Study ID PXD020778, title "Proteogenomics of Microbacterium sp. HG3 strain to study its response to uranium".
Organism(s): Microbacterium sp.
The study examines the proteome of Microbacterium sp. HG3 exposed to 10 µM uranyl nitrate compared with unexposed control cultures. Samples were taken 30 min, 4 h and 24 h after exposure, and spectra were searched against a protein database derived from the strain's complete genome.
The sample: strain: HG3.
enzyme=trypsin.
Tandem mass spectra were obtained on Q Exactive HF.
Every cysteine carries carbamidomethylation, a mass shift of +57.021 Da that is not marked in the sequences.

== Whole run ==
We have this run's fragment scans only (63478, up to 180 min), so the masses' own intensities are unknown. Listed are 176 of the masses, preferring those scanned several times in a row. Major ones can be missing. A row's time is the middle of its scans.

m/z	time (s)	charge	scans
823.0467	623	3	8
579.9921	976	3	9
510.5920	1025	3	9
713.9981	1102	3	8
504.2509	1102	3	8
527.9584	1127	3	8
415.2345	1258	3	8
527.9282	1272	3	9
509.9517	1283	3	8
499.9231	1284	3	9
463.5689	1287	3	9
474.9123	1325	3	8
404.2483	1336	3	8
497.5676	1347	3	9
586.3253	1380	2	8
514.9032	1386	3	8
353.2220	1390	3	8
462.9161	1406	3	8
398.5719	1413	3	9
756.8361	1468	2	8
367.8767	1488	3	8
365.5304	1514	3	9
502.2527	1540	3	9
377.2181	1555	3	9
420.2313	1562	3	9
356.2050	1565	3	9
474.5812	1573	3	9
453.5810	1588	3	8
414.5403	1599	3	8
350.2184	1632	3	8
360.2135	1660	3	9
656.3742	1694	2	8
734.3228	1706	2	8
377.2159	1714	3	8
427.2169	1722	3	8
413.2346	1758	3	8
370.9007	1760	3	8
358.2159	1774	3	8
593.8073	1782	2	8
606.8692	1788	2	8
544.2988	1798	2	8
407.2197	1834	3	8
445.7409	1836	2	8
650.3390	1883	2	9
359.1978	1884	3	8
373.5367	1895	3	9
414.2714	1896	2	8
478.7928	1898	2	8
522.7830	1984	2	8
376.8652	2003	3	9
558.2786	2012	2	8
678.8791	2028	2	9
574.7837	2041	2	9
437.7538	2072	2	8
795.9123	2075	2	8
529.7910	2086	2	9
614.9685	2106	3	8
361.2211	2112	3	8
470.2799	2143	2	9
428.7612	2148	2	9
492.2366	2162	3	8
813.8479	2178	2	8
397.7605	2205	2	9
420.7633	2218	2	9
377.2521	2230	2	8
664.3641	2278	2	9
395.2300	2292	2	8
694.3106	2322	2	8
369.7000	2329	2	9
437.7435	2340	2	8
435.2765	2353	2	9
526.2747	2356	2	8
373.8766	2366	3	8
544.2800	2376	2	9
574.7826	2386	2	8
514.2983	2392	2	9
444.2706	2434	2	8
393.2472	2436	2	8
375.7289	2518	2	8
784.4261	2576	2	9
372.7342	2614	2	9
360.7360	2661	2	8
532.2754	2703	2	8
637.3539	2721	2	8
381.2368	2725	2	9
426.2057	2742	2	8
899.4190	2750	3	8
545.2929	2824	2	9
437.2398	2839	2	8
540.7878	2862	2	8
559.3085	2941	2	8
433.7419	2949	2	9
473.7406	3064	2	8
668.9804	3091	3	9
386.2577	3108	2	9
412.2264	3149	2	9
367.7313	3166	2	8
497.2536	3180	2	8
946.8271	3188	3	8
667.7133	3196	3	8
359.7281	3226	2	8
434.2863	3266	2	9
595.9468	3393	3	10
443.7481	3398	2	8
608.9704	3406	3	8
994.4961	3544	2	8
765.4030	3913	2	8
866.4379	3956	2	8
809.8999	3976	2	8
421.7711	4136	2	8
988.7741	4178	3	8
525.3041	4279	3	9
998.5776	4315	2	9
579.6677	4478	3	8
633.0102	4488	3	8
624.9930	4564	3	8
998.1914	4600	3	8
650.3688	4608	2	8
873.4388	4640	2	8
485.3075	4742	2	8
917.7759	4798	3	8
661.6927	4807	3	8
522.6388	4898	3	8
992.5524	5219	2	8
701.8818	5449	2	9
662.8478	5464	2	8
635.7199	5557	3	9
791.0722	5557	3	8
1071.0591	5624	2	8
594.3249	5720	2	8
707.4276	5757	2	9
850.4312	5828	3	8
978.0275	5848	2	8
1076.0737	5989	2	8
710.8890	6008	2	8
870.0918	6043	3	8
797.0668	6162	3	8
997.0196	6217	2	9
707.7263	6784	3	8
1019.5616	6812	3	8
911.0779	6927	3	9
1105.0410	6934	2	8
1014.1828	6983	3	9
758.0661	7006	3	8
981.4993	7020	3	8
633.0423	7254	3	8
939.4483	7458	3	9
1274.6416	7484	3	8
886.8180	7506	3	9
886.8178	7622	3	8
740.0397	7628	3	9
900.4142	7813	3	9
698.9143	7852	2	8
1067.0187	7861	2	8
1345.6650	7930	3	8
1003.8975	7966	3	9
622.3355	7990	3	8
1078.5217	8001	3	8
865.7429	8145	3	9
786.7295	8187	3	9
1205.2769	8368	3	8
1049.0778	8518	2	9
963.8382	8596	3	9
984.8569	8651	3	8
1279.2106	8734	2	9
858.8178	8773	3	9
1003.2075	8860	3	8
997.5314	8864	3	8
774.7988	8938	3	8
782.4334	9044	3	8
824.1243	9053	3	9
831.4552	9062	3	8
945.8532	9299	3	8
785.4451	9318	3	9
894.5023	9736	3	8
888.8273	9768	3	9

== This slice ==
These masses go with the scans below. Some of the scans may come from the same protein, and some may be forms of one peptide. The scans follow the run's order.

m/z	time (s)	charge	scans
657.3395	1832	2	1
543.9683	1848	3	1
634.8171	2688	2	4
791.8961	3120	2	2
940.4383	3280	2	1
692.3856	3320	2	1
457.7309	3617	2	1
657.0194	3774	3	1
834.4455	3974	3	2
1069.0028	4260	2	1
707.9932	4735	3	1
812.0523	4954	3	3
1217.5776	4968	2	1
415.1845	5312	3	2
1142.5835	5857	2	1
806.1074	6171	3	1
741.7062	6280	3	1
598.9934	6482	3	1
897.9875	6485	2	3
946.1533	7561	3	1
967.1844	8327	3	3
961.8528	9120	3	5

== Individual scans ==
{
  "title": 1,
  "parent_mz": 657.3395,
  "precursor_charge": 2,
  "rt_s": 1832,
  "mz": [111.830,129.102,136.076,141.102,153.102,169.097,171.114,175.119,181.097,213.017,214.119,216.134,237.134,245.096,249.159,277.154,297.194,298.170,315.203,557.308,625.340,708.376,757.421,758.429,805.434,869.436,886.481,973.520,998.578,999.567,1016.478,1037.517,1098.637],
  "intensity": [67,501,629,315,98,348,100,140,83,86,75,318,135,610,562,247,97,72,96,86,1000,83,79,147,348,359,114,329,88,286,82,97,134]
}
Assigned peaks: y1 = 175.119 | y7 = 625.340 | y9 = 869.436 | y11 = 1037.517 | b2 = 277.154 | y8-CH4SO = 708.376 | y9-CH4SO = 805.434 | y11-CH4SO = 973.520 | a2 = 249.159 | imm(Y) = 136.076
Call: YLPAPM(+15.99)PAGGAPR (0.90)
Source protein: DNA polymerase III subunit gamma/tau (dnaX, A0AAD3X525, Microbacterium maritypicum)

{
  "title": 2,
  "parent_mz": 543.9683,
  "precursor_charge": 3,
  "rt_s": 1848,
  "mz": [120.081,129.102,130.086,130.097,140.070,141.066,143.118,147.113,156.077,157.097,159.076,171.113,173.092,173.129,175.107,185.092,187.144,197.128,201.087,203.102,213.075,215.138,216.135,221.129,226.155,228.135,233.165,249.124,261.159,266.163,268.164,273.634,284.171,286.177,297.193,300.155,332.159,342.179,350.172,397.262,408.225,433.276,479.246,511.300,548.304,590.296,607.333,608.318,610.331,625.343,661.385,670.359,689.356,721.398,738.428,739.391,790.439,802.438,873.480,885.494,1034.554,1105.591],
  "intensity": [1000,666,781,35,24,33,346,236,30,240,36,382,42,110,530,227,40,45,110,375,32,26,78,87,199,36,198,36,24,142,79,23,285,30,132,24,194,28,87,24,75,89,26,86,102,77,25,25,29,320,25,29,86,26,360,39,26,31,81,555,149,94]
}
Assigned peaks: y1 = 147.113 | y4 = 433.276 | y5 = 548.304 | y6 = 661.385 | y7 = 790.439 | y9 = 1034.554 | y10 = 1105.591 | b2 = 171.113 | b3 = 300.155 | y1-H2O = 129.102 | y1-NH3 = 130.086 | y13-H2O++ = 721.398 | a2 = 143.118 | internal PKA = 297.193 | internal PKAPFE = 670.359 | imm(F) = 120.081
Call: VAEPKAPFEIDASKK (0.99)
Apparently also in the isolation window: TTFLNNLHK (2+), giving b2 = 203.102 | y2 = 284.171 | b3 = 350.172 | y4 = 511.300 | y5 = 625.343 | y6 = 738.428 | y7 = 885.494

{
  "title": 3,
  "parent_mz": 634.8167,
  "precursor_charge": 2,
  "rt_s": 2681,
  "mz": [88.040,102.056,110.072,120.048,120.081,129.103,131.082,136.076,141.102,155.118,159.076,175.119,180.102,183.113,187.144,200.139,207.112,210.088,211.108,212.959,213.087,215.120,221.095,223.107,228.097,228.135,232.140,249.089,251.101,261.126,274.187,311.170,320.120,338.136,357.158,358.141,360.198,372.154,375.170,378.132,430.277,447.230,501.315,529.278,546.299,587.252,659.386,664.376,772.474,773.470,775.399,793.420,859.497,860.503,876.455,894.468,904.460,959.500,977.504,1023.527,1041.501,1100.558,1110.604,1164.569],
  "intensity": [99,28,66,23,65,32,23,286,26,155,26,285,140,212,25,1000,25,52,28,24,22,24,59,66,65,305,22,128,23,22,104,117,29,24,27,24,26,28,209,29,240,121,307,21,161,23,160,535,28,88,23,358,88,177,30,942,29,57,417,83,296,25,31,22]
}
Assigned peaks: y1 = 175.119 | y2 = 274.187 | y4 = 430.277 | y5 = 501.315 | y6 = 664.376 | y7 = 793.420 | y8 = 894.468 | y9 = 1041.501 | b2 = 228.135 | b3 = 375.170 | y8-H2O = 876.455 | y9-CH4SO = 977.504 | b2-NH3 = 211.108 | b3-CH4SO = 311.170 | b3-H2O = 357.158 | b3-NH3 = 358.141 | b5-H2O = 587.252 | a2 = 200.139 | internal M(+15.99)T-CO = 221.095 | internal M(+15.99)T = 249.089 | internal LM(+15.99) = 261.126 | internal M(+15.99)TE = 378.132 | imm(E) = 102.056 | imm(Y) = 136.076
Call: NLM(+15.99)TEYAGVVR (0.99)
Apparently also in the isolation window: ASSYSLIVSQGR (2+), giving b2 = 159.076 | y2 = 232.140 | y3 = 360.198 | y4 = 447.230 | y5 = 546.299 | y6 = 659.386 | y8 = 859.497

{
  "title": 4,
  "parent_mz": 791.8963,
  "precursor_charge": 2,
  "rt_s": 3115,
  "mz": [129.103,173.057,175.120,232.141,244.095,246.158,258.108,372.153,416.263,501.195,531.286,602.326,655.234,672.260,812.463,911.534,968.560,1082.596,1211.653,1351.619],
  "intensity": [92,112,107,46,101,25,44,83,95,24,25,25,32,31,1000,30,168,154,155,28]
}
Assigned peaks: y1 = 175.120 | y2 = 246.158 | y4 = 416.263 | y5 = 531.286 | y6 = 602.326 | y8 = 812.463 | y9 = 911.534 | y10 = 968.560 | y11 = 1082.596 | y12 = 1211.653 | b2 = 173.057 | b3 = 244.095 | b4 = 372.153 | b5 = 501.195 | b7 = 672.260 | b7-NH3 = 655.234 | internal QE = 258.108
Call: DGAQENGVPIADAVAR (0.99)

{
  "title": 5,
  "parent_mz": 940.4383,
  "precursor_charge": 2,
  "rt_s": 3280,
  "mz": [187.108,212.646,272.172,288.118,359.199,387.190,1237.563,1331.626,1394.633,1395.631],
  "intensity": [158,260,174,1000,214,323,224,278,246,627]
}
Assigned peaks: y2 = 272.172 | y3 = 359.199 | y14 = 1394.633 | b3 = 288.118 | b4 = 387.190 | internal VS = 187.108
Call: TADVVSAALDDM(+15.99)SGATSPR (0.90)
Source protein: DNA polymerase III subunit gamma/tau (dnaX, A0AAD3X525, Microbacterium maritypicum)

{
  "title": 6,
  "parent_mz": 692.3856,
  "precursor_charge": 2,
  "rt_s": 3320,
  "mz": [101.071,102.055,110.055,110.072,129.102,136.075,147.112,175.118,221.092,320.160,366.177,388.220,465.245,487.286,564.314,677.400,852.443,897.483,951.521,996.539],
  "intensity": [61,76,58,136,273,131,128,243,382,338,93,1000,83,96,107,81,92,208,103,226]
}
Assigned peaks: y1 = 147.112 | y4 = 388.220 | y5 = 487.286 | y8 = 852.443 | y9 = 951.521 | b2 = 221.092 | b3 = 320.160 | b8 = 897.483 | b9 = 996.539 | y1-H2O = 129.102 | internal DHL = 366.177 | internal LVDH = 465.245 | imm(H) = 110.072 | imm(Y) = 136.075
Call: YGVLVDHLVPGSK (0.99)

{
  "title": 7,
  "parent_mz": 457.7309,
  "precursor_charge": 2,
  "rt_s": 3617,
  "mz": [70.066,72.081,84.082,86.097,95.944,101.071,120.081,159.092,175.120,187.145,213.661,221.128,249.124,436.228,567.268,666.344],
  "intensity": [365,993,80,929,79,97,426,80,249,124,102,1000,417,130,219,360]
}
Assigned peaks: y1 = 175.120 | y4 = 436.228 | y5 = 567.268 | y6 = 666.344 | b2 = 249.124 | a2 = 221.128 | imm(V) = 72.081 | imm(F) = 120.081
Call: TFVMFGGR (0.99)
Source protein: ABC transporter ATP-binding protein (PWF71_17335, A0AAJ5VB97, Microbacterium maritypicum)

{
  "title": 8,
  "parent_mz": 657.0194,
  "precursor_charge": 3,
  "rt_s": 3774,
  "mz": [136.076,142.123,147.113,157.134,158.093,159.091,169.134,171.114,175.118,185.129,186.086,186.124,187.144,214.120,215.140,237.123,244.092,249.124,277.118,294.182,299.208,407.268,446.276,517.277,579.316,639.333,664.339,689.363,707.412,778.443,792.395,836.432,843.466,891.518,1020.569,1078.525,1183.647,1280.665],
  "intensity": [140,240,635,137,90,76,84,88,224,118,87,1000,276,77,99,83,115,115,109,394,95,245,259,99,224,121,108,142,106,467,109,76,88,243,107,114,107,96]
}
Assigned peaks: y1 = 147.113 | y2 = 294.182 | y3 = 407.268 | y5 = 579.316 | y6 = 707.412 | y7 = 778.443 | y8 = 891.518 | y9 = 1020.569 | y10 = 1183.647 | y11 = 1280.665 | b2 = 171.114 | b3 = 299.208 | b4 = 446.276 | b7 = 689.363 | b10 = 1078.525 | internal LA-CO = 157.134 | internal LA = 185.129 | internal GK = 186.124 | internal EGG = 244.092 | internal FE-CO = 249.124 | internal FE = 277.118 | imm(Y) = 136.076
Call: LGKFEGGPYELAKGDIFK (0.99)

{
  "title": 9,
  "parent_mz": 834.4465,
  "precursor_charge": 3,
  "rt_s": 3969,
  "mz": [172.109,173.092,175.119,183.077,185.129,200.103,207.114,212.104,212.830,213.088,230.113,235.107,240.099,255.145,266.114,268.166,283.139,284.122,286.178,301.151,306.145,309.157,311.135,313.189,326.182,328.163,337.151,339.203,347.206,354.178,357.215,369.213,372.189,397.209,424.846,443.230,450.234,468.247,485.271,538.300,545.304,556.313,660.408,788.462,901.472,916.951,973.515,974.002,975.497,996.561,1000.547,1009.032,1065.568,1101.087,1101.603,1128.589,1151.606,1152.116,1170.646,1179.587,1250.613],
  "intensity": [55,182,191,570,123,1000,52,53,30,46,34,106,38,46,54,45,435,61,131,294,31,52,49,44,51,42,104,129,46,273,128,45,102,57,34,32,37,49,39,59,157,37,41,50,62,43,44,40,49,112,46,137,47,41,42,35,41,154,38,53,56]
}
Assigned peaks: y1 = 175.119 | y3 = 347.206 | y6 = 660.408 | y7 = 788.462 | y9 = 996.561 | y17++ = 973.515 | y18++ = 1009.032 | y19++ = 1065.568 | y20++ = 1101.087 | y21++ = 1151.606 | b2 = 200.103 | b3 = 301.151 | b4 = 372.189 | b5 = 485.271 | b6 = 556.313 | b2-NH3 = 183.077 | b3-H2O = 283.139 | b3-NH3 = 284.122 | b4-H2O = 354.178 | b5-NH3 = 468.247 | b6-H2O = 538.300 | a2 = 172.109 | internal TA = 173.092 | internal AL = 185.129 | internal QT-H2O = 212.104 | internal QT = 230.113 | internal TAL-H2O = 268.166 | internal TAL = 286.178 | internal TALA = 357.215
Call: AQTALAITDTTFRDAHQSLLATR (0.90)

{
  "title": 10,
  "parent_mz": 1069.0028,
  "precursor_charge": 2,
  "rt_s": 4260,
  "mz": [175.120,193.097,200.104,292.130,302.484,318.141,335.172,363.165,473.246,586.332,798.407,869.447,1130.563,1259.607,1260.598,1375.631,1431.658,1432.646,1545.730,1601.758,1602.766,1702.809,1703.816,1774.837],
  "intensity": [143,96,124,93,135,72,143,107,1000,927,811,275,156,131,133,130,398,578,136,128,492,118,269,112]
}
Assigned peaks: nothing assigned
Call: not identified
A peptide near this m/z would explain some peaks: AAGYATGLGDEGGFAPDLPSNR (2+), giving y1 = 175.120 | b3 = 200.104 | b4 = 363.165 | y4 = 473.246 | y5 = 586.332 | y7 = 798.407 | y8 = 869.447 | y11 = 1130.563 | y12 = 1259.607 | y14 = 1431.658 | y16 = 1601.758 | y17 = 1702.809

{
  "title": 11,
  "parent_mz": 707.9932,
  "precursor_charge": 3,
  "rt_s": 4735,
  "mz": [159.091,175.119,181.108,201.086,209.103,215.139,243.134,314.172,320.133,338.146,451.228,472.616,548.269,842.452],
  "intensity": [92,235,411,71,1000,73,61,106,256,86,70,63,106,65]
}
Assigned peaks: y1 = 175.119 | y4 = 548.269 | b2 = 209.103 | b3 = 338.146 | b4 = 451.228 | b3-H2O = 320.133 | a2 = 181.108 | internal AE = 201.086 | internal EL-CO = 215.139 | internal EL = 243.134 | internal AEL = 314.172
Call: HAELLVEFFEDEDRGCR (0.90)
Source protein: tRNA-dihydrouridine synthase (MLI01_09050, A0A4Y4B6H6, Microbacterium maritypicum)

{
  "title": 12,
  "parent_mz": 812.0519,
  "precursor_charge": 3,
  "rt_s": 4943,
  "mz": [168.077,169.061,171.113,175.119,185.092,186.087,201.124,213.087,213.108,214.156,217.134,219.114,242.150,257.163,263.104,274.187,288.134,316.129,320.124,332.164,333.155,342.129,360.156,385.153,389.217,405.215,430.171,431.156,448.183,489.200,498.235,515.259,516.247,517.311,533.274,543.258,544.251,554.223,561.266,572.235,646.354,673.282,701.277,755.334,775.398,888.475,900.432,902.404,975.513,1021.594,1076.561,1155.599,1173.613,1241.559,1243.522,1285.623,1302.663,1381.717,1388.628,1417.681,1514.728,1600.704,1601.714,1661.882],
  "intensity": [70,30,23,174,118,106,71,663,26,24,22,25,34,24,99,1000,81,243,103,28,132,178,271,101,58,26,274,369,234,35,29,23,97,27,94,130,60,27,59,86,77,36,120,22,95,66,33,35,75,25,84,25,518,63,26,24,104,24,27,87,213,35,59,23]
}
Assigned peaks: y1 = 175.119 | y2 = 274.187 | y3 = 389.217 | y4 = 517.311 | y5 = 646.354 | y6 = 775.398 | y7 = 888.475 | y8 = 975.513 | y9 = 1076.561 | y10 = 1173.613 | y11 = 1302.663 | y12 = 1417.681 | y13 = 1514.728 | b2 = 186.087 | b3 = 333.155 | b4 = 448.183 | b5 = 561.266 | y2-NH3 = 257.163 | y10-H2O = 1155.599 | y11-NH3 = 1285.623 | b2-H2O = 168.077 | b2-NH3 = 169.061 | b3-NH3 = 316.129 | b4-H2O = 430.171 | b4-NH3 = 431.156 | b5-H2O = 543.258 | b7-H2O = 755.334 | b8-H2O = 902.404 | b11-H2O = 1243.522 | a5 = 533.274 | internal PD-CO = 185.092 | internal SL = 201.124 | internal PD = 213.087 | internal FD = 263.104 | internal GFD = 320.124 | internal PDE = 342.129 | internal PDF = 360.156 | internal FPDE = 489.200 | internal PDFPD = 572.235 | internal PDFPDE = 701.277
Call: QGFDIPDFPDEPTSLEEKDVR (0.99)

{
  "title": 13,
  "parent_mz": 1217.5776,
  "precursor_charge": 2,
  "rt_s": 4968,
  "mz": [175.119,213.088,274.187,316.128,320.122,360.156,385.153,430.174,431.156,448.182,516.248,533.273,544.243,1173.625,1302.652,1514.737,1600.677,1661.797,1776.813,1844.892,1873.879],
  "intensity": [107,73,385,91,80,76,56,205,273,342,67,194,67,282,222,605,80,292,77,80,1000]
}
Same neutral mass as scan 12, at another charge and at about the same time. Recurring here: that scan's b4, y1, y2, y10, y11 and y13.
Assigned peaks: y1 = 175.119 | y2 = 274.187 | y10 = 1173.625 | y11 = 1302.652 | y13 = 1514.737 | y14 = 1661.797 | y15 = 1776.813 | y16 = 1873.879 | b4 = 448.182 | b3-NH3 = 316.128 | b4-H2O = 430.174 | b4-NH3 = 431.156 | b5-NH3 = 544.243 | internal PD = 213.088 | internal GFD = 320.122 | internal PDF = 360.156
Call: QGFDIPDFPDEPTSLEEKDVR (0.90)

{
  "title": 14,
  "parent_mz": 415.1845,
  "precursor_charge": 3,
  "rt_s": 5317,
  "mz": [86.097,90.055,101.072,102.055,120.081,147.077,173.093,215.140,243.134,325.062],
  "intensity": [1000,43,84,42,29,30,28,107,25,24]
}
Assigned peaks: nothing assigned
Call: not identified

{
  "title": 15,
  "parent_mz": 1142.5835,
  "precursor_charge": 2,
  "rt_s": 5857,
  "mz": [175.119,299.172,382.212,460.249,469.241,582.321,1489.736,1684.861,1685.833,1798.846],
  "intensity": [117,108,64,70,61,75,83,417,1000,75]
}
Assigned peaks: y1 = 175.119 | y4 = 460.249 | y16 = 1684.861 | b3 = 299.172 | b4-H2O = 382.212 | b5-H2O = 469.241 | b6-H2O = 582.321
Call: QAVTSIPVLGNGDIWSADDAVR (0.60)
Source protein: tRNA-dihydrouridine synthase (MLI01_09050, A0A4Y4B6H6, Microbacterium maritypicum), if the peptide is right

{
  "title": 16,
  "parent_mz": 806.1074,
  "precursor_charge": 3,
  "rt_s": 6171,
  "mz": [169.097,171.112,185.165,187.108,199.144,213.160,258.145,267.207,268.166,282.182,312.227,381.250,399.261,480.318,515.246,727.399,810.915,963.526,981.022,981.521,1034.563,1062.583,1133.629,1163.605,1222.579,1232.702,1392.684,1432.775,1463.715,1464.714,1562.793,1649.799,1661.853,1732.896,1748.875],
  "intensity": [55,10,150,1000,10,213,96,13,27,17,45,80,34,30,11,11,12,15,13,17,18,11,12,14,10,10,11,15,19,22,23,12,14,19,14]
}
Assigned peaks: y2 = 187.108 | y3 = 258.145 | b2 = 213.160 | b3 = 312.227 | b4 = 399.261 | b7 = 727.399 | b15++ = 810.915 | b19++ = 981.022 | y2-H2O = 169.097 | b4-H2O = 381.250 | b5-H2O = 480.318 | a2 = 185.165 | internal LG = 171.112 | internal VV = 199.144 | internal VAP = 268.166 | b19++ iso1 = 981.521
Call: LVVSVNDAEAKELHDVLGAVVAPA (0.90)

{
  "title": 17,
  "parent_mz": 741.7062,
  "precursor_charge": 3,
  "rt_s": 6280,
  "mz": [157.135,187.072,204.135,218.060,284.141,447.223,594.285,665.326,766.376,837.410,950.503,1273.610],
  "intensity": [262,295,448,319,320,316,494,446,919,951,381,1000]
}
Assigned peaks: y2 = 204.135 | y5 = 447.223 | y6 = 594.285 | y7 = 665.326 | y8 = 766.376 | y9 = 837.410 | y10 = 950.503 | b2 = 218.060 | b11 = 1273.610 | internal GE = 187.072 | internal PW = 284.141
Call: GCLGRPWLFGELATAFGGEGK (0.90)
Source protein: tRNA-dihydrouridine synthase (MLI01_09050, A0A4Y4B6H6, Microbacterium maritypicum)

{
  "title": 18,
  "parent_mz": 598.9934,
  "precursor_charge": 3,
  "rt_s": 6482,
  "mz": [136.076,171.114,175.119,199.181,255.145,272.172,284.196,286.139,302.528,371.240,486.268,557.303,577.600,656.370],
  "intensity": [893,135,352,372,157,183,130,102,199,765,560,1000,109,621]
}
Assigned peaks: y1 = 175.119 | y2 = 272.172 | y3 = 371.240 | y4 = 486.268 | y5 = 557.303 | y6 = 656.370 | b3 = 284.196 | y2-NH3 = 255.145 | a2 = 199.181 | internal LG = 171.114 | internal VAD = 286.139 | imm(Y) = 136.076
Call: ILGLTSYYDIVADVPR (0.90)
Source protein: GNAT family N-acetyltransferase (NMQ05_12890, A0ACD4B3J4, Microbacterium maritypicum)

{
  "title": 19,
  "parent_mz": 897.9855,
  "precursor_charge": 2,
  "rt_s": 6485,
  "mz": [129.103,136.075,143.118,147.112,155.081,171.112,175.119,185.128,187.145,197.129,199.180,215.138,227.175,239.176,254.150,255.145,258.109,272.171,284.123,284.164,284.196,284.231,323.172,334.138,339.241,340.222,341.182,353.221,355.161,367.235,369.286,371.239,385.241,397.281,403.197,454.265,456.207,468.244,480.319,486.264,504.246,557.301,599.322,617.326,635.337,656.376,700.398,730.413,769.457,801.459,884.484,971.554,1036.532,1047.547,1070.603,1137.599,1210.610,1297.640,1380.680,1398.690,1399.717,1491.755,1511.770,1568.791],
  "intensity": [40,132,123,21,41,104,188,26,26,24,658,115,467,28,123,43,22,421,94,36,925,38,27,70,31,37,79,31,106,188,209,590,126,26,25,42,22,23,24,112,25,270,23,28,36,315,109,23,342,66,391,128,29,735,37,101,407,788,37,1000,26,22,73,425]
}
The same neutral mass as scan 18, in a different charge state and at about the same time. Recurring here: that scan's b3, y1, y2, y3, y4, y5 and y6.
Assigned peaks: y1 = 175.119 | y2 = 272.171 | y3 = 371.239 | y4 = 486.264 | y5 = 557.301 | y6 = 656.376 | y7 = 769.457 | y8 = 884.484 | y9 = 1047.547 | y10 = 1210.610 | y11 = 1297.640 | y12 = 1398.690 | y13 = 1511.770 | y14 = 1568.791 | b2 = 227.175 | b3 = 284.196 | b4 = 397.281 | y2-NH3 = 255.145 | y12-H2O = 1380.680 | b5-H2O = 480.319 | b7-H2O = 730.413 | a2 = 199.180 | a4 = 369.286 | internal LG-CO = 143.118 | internal LG = 171.112 | internal LT-CO = 187.145 | internal VP = 197.129 | internal LT = 215.138 | internal LGLT = 385.241 | imm(Y) = 136.075
Call: ILGLTSYYDIVADVPR (0.99)
Source protein: GNAT family N-acetyltransferase (NMQ05_12890, A0ACD4B3J4, Microbacterium maritypicum)

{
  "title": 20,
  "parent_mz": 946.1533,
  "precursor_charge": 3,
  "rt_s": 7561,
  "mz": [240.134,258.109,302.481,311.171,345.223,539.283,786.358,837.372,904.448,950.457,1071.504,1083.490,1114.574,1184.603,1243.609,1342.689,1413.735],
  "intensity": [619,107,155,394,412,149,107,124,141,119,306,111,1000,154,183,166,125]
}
Assigned peaks: y3 = 345.223 | y8 = 904.448 | y10 = 1114.574 | y11 = 1243.609 | y12 = 1342.689 | y13 = 1413.735 | b8 = 786.358 | b10 = 1071.504 | b11 = 1184.603 | internal PAA = 240.134 | internal PAAA = 311.171 | internal PAAAVE = 539.283
Call: EGVNASDIWVIPAAAVEPLDETVDGIR (0.90)

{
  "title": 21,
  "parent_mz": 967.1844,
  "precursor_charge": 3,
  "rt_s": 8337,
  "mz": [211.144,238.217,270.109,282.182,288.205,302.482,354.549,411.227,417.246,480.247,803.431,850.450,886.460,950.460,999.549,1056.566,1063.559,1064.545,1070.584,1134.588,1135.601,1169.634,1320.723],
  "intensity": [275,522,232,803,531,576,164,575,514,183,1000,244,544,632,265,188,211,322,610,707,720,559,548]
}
Assigned peaks: y2 = 288.205 | y3 = 417.246 | y7 = 803.431 | y8 = 950.460 | y9 = 1063.559 | y10 = 1134.588 | b11 = 1056.566 | b12 = 1169.634 | y9-CH4SO = 999.549 | y10-CH4SO = 1070.584 | b3-H2O = 282.182 | b4-H2O = 411.227 | internal LP = 211.144 | y10 iso1 = 1135.601
Call: LVSEGTLAGDILPIAESVAIM(+15.99)GTLDEIR (0.90)

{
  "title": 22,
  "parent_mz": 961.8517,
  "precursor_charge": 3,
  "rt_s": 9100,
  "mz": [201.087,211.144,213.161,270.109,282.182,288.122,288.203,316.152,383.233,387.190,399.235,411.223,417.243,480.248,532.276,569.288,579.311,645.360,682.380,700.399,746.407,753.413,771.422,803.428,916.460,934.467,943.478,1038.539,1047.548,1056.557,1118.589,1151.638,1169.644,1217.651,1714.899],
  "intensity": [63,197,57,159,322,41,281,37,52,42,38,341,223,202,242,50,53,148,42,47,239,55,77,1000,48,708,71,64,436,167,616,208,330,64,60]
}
Against scan 21, the neutral mass is about 16.00 Da lighter. Shared peaks include scan 21's b11, b12, y2, y3 and y7. Shifted by that mass: that scan's y8 to 934.467, y9 to 1047.548, y10 to 1118.589.
Assigned peaks: y2 = 288.203 | y3 = 417.243 | y4 = 532.276 | y5 = 645.360 | y6 = 746.407 | y7 = 803.428 | y8 = 934.467 | y9 = 1047.548 | y10 = 1118.589 | y11 = 1217.651 | y16 = 1714.899 | b2 = 213.161 | b7 = 700.399 | b8 = 771.422 | b10 = 943.478 | b11 = 1056.557 | b12 = 1169.644 | y3-H2O = 399.235 | y8-H2O = 916.460 | b3-H2O = 282.182 | b4-H2O = 411.223 | b6-H2O = 569.288 | b7-H2O = 682.380 | b8-H2O = 753.413 | b11-H2O = 1038.539 | b12-H2O = 1151.638 | internal AE = 201.087 | internal LP = 211.144 | internal VSE = 316.152 | internal AESV = 387.190
Call: LVSEGTLAGDILPIAESVAIMGTLDEIR (0.99)

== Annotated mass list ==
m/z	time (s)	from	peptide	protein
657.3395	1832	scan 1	YLPAPM(+15.99)PAGGAPR	dnaX
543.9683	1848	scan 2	VAEPKAPFEIDASKK	-
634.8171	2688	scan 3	NLM(+15.99)TEYAGVVR	-
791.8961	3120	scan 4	DGAQENGVPIADAVAR	-
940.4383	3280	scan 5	TADVVSAALDDM(+15.99)SGATSPR	dnaX
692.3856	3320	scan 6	YGVLVDHLVPGSK	-
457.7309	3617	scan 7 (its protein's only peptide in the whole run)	TFVMFGGR	ABC transporter ATP-binding protein (A0AAJ5VB97) (rests on one peptide)
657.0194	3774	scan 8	LGKFEGGPYELAKGDIFK	-
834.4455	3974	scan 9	AQTALAITDTTFRDAHQSLLATR	-
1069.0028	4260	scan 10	not assigned	-
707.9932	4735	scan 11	HAELLVEFFEDEDRGCR	tRNA-dihydrouridine synthase (A0A4Y4B6H6)
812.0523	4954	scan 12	QGFDIPDFPDEPTSLEEKDVR	-
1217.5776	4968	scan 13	QGFDIPDFPDEPTSLEEKDVR	-
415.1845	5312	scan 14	not assigned	-
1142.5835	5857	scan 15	QAVTSIPVLGNGDIWSADDAVR (uncertain)	tRNA-dihydrouridine synthase (A0A4Y4B6H6), if the peptide is right
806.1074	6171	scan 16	LVVSVNDAEAKELHDVLGAVVAPA	-
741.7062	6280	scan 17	GCLGRPWLFGELATAFGGEGK	tRNA-dihydrouridine synthase (A0A4Y4B6H6)
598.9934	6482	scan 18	ILGLTSYYDIVADVPR	GNAT family N-acetyltransferase (A0ACD4B3J4)
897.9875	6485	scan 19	ILGLTSYYDIVADVPR	GNAT family N-acetyltransferase (A0ACD4B3J4)
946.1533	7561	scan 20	EGVNASDIWVIPAAAVEPLDETVDGIR	-
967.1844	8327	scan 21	LVSEGTLAGDILPIAESVAIM(+15.99)GTLDEIR	-
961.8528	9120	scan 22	LVSEGTLAGDILPIAESVAIMGTLDEIR	-

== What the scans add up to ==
- Scans 1 and 5: 2 peptides of DNA polymerase III subunit gamma/tau (dnaX, A0AAD3X525, Microbacterium maritypicum). These scans cover residues 340-358 and 563-575 of its 759 residues.
- Scans 11 and 17: 2 peptides of tRNA-dihydrouridine synthase (MLI01_09050, A0A4Y4B6H6, Microbacterium maritypicum). These scans cover residues 239-259 and 275-291 of its 384 residues. Scan 15 may belong here too.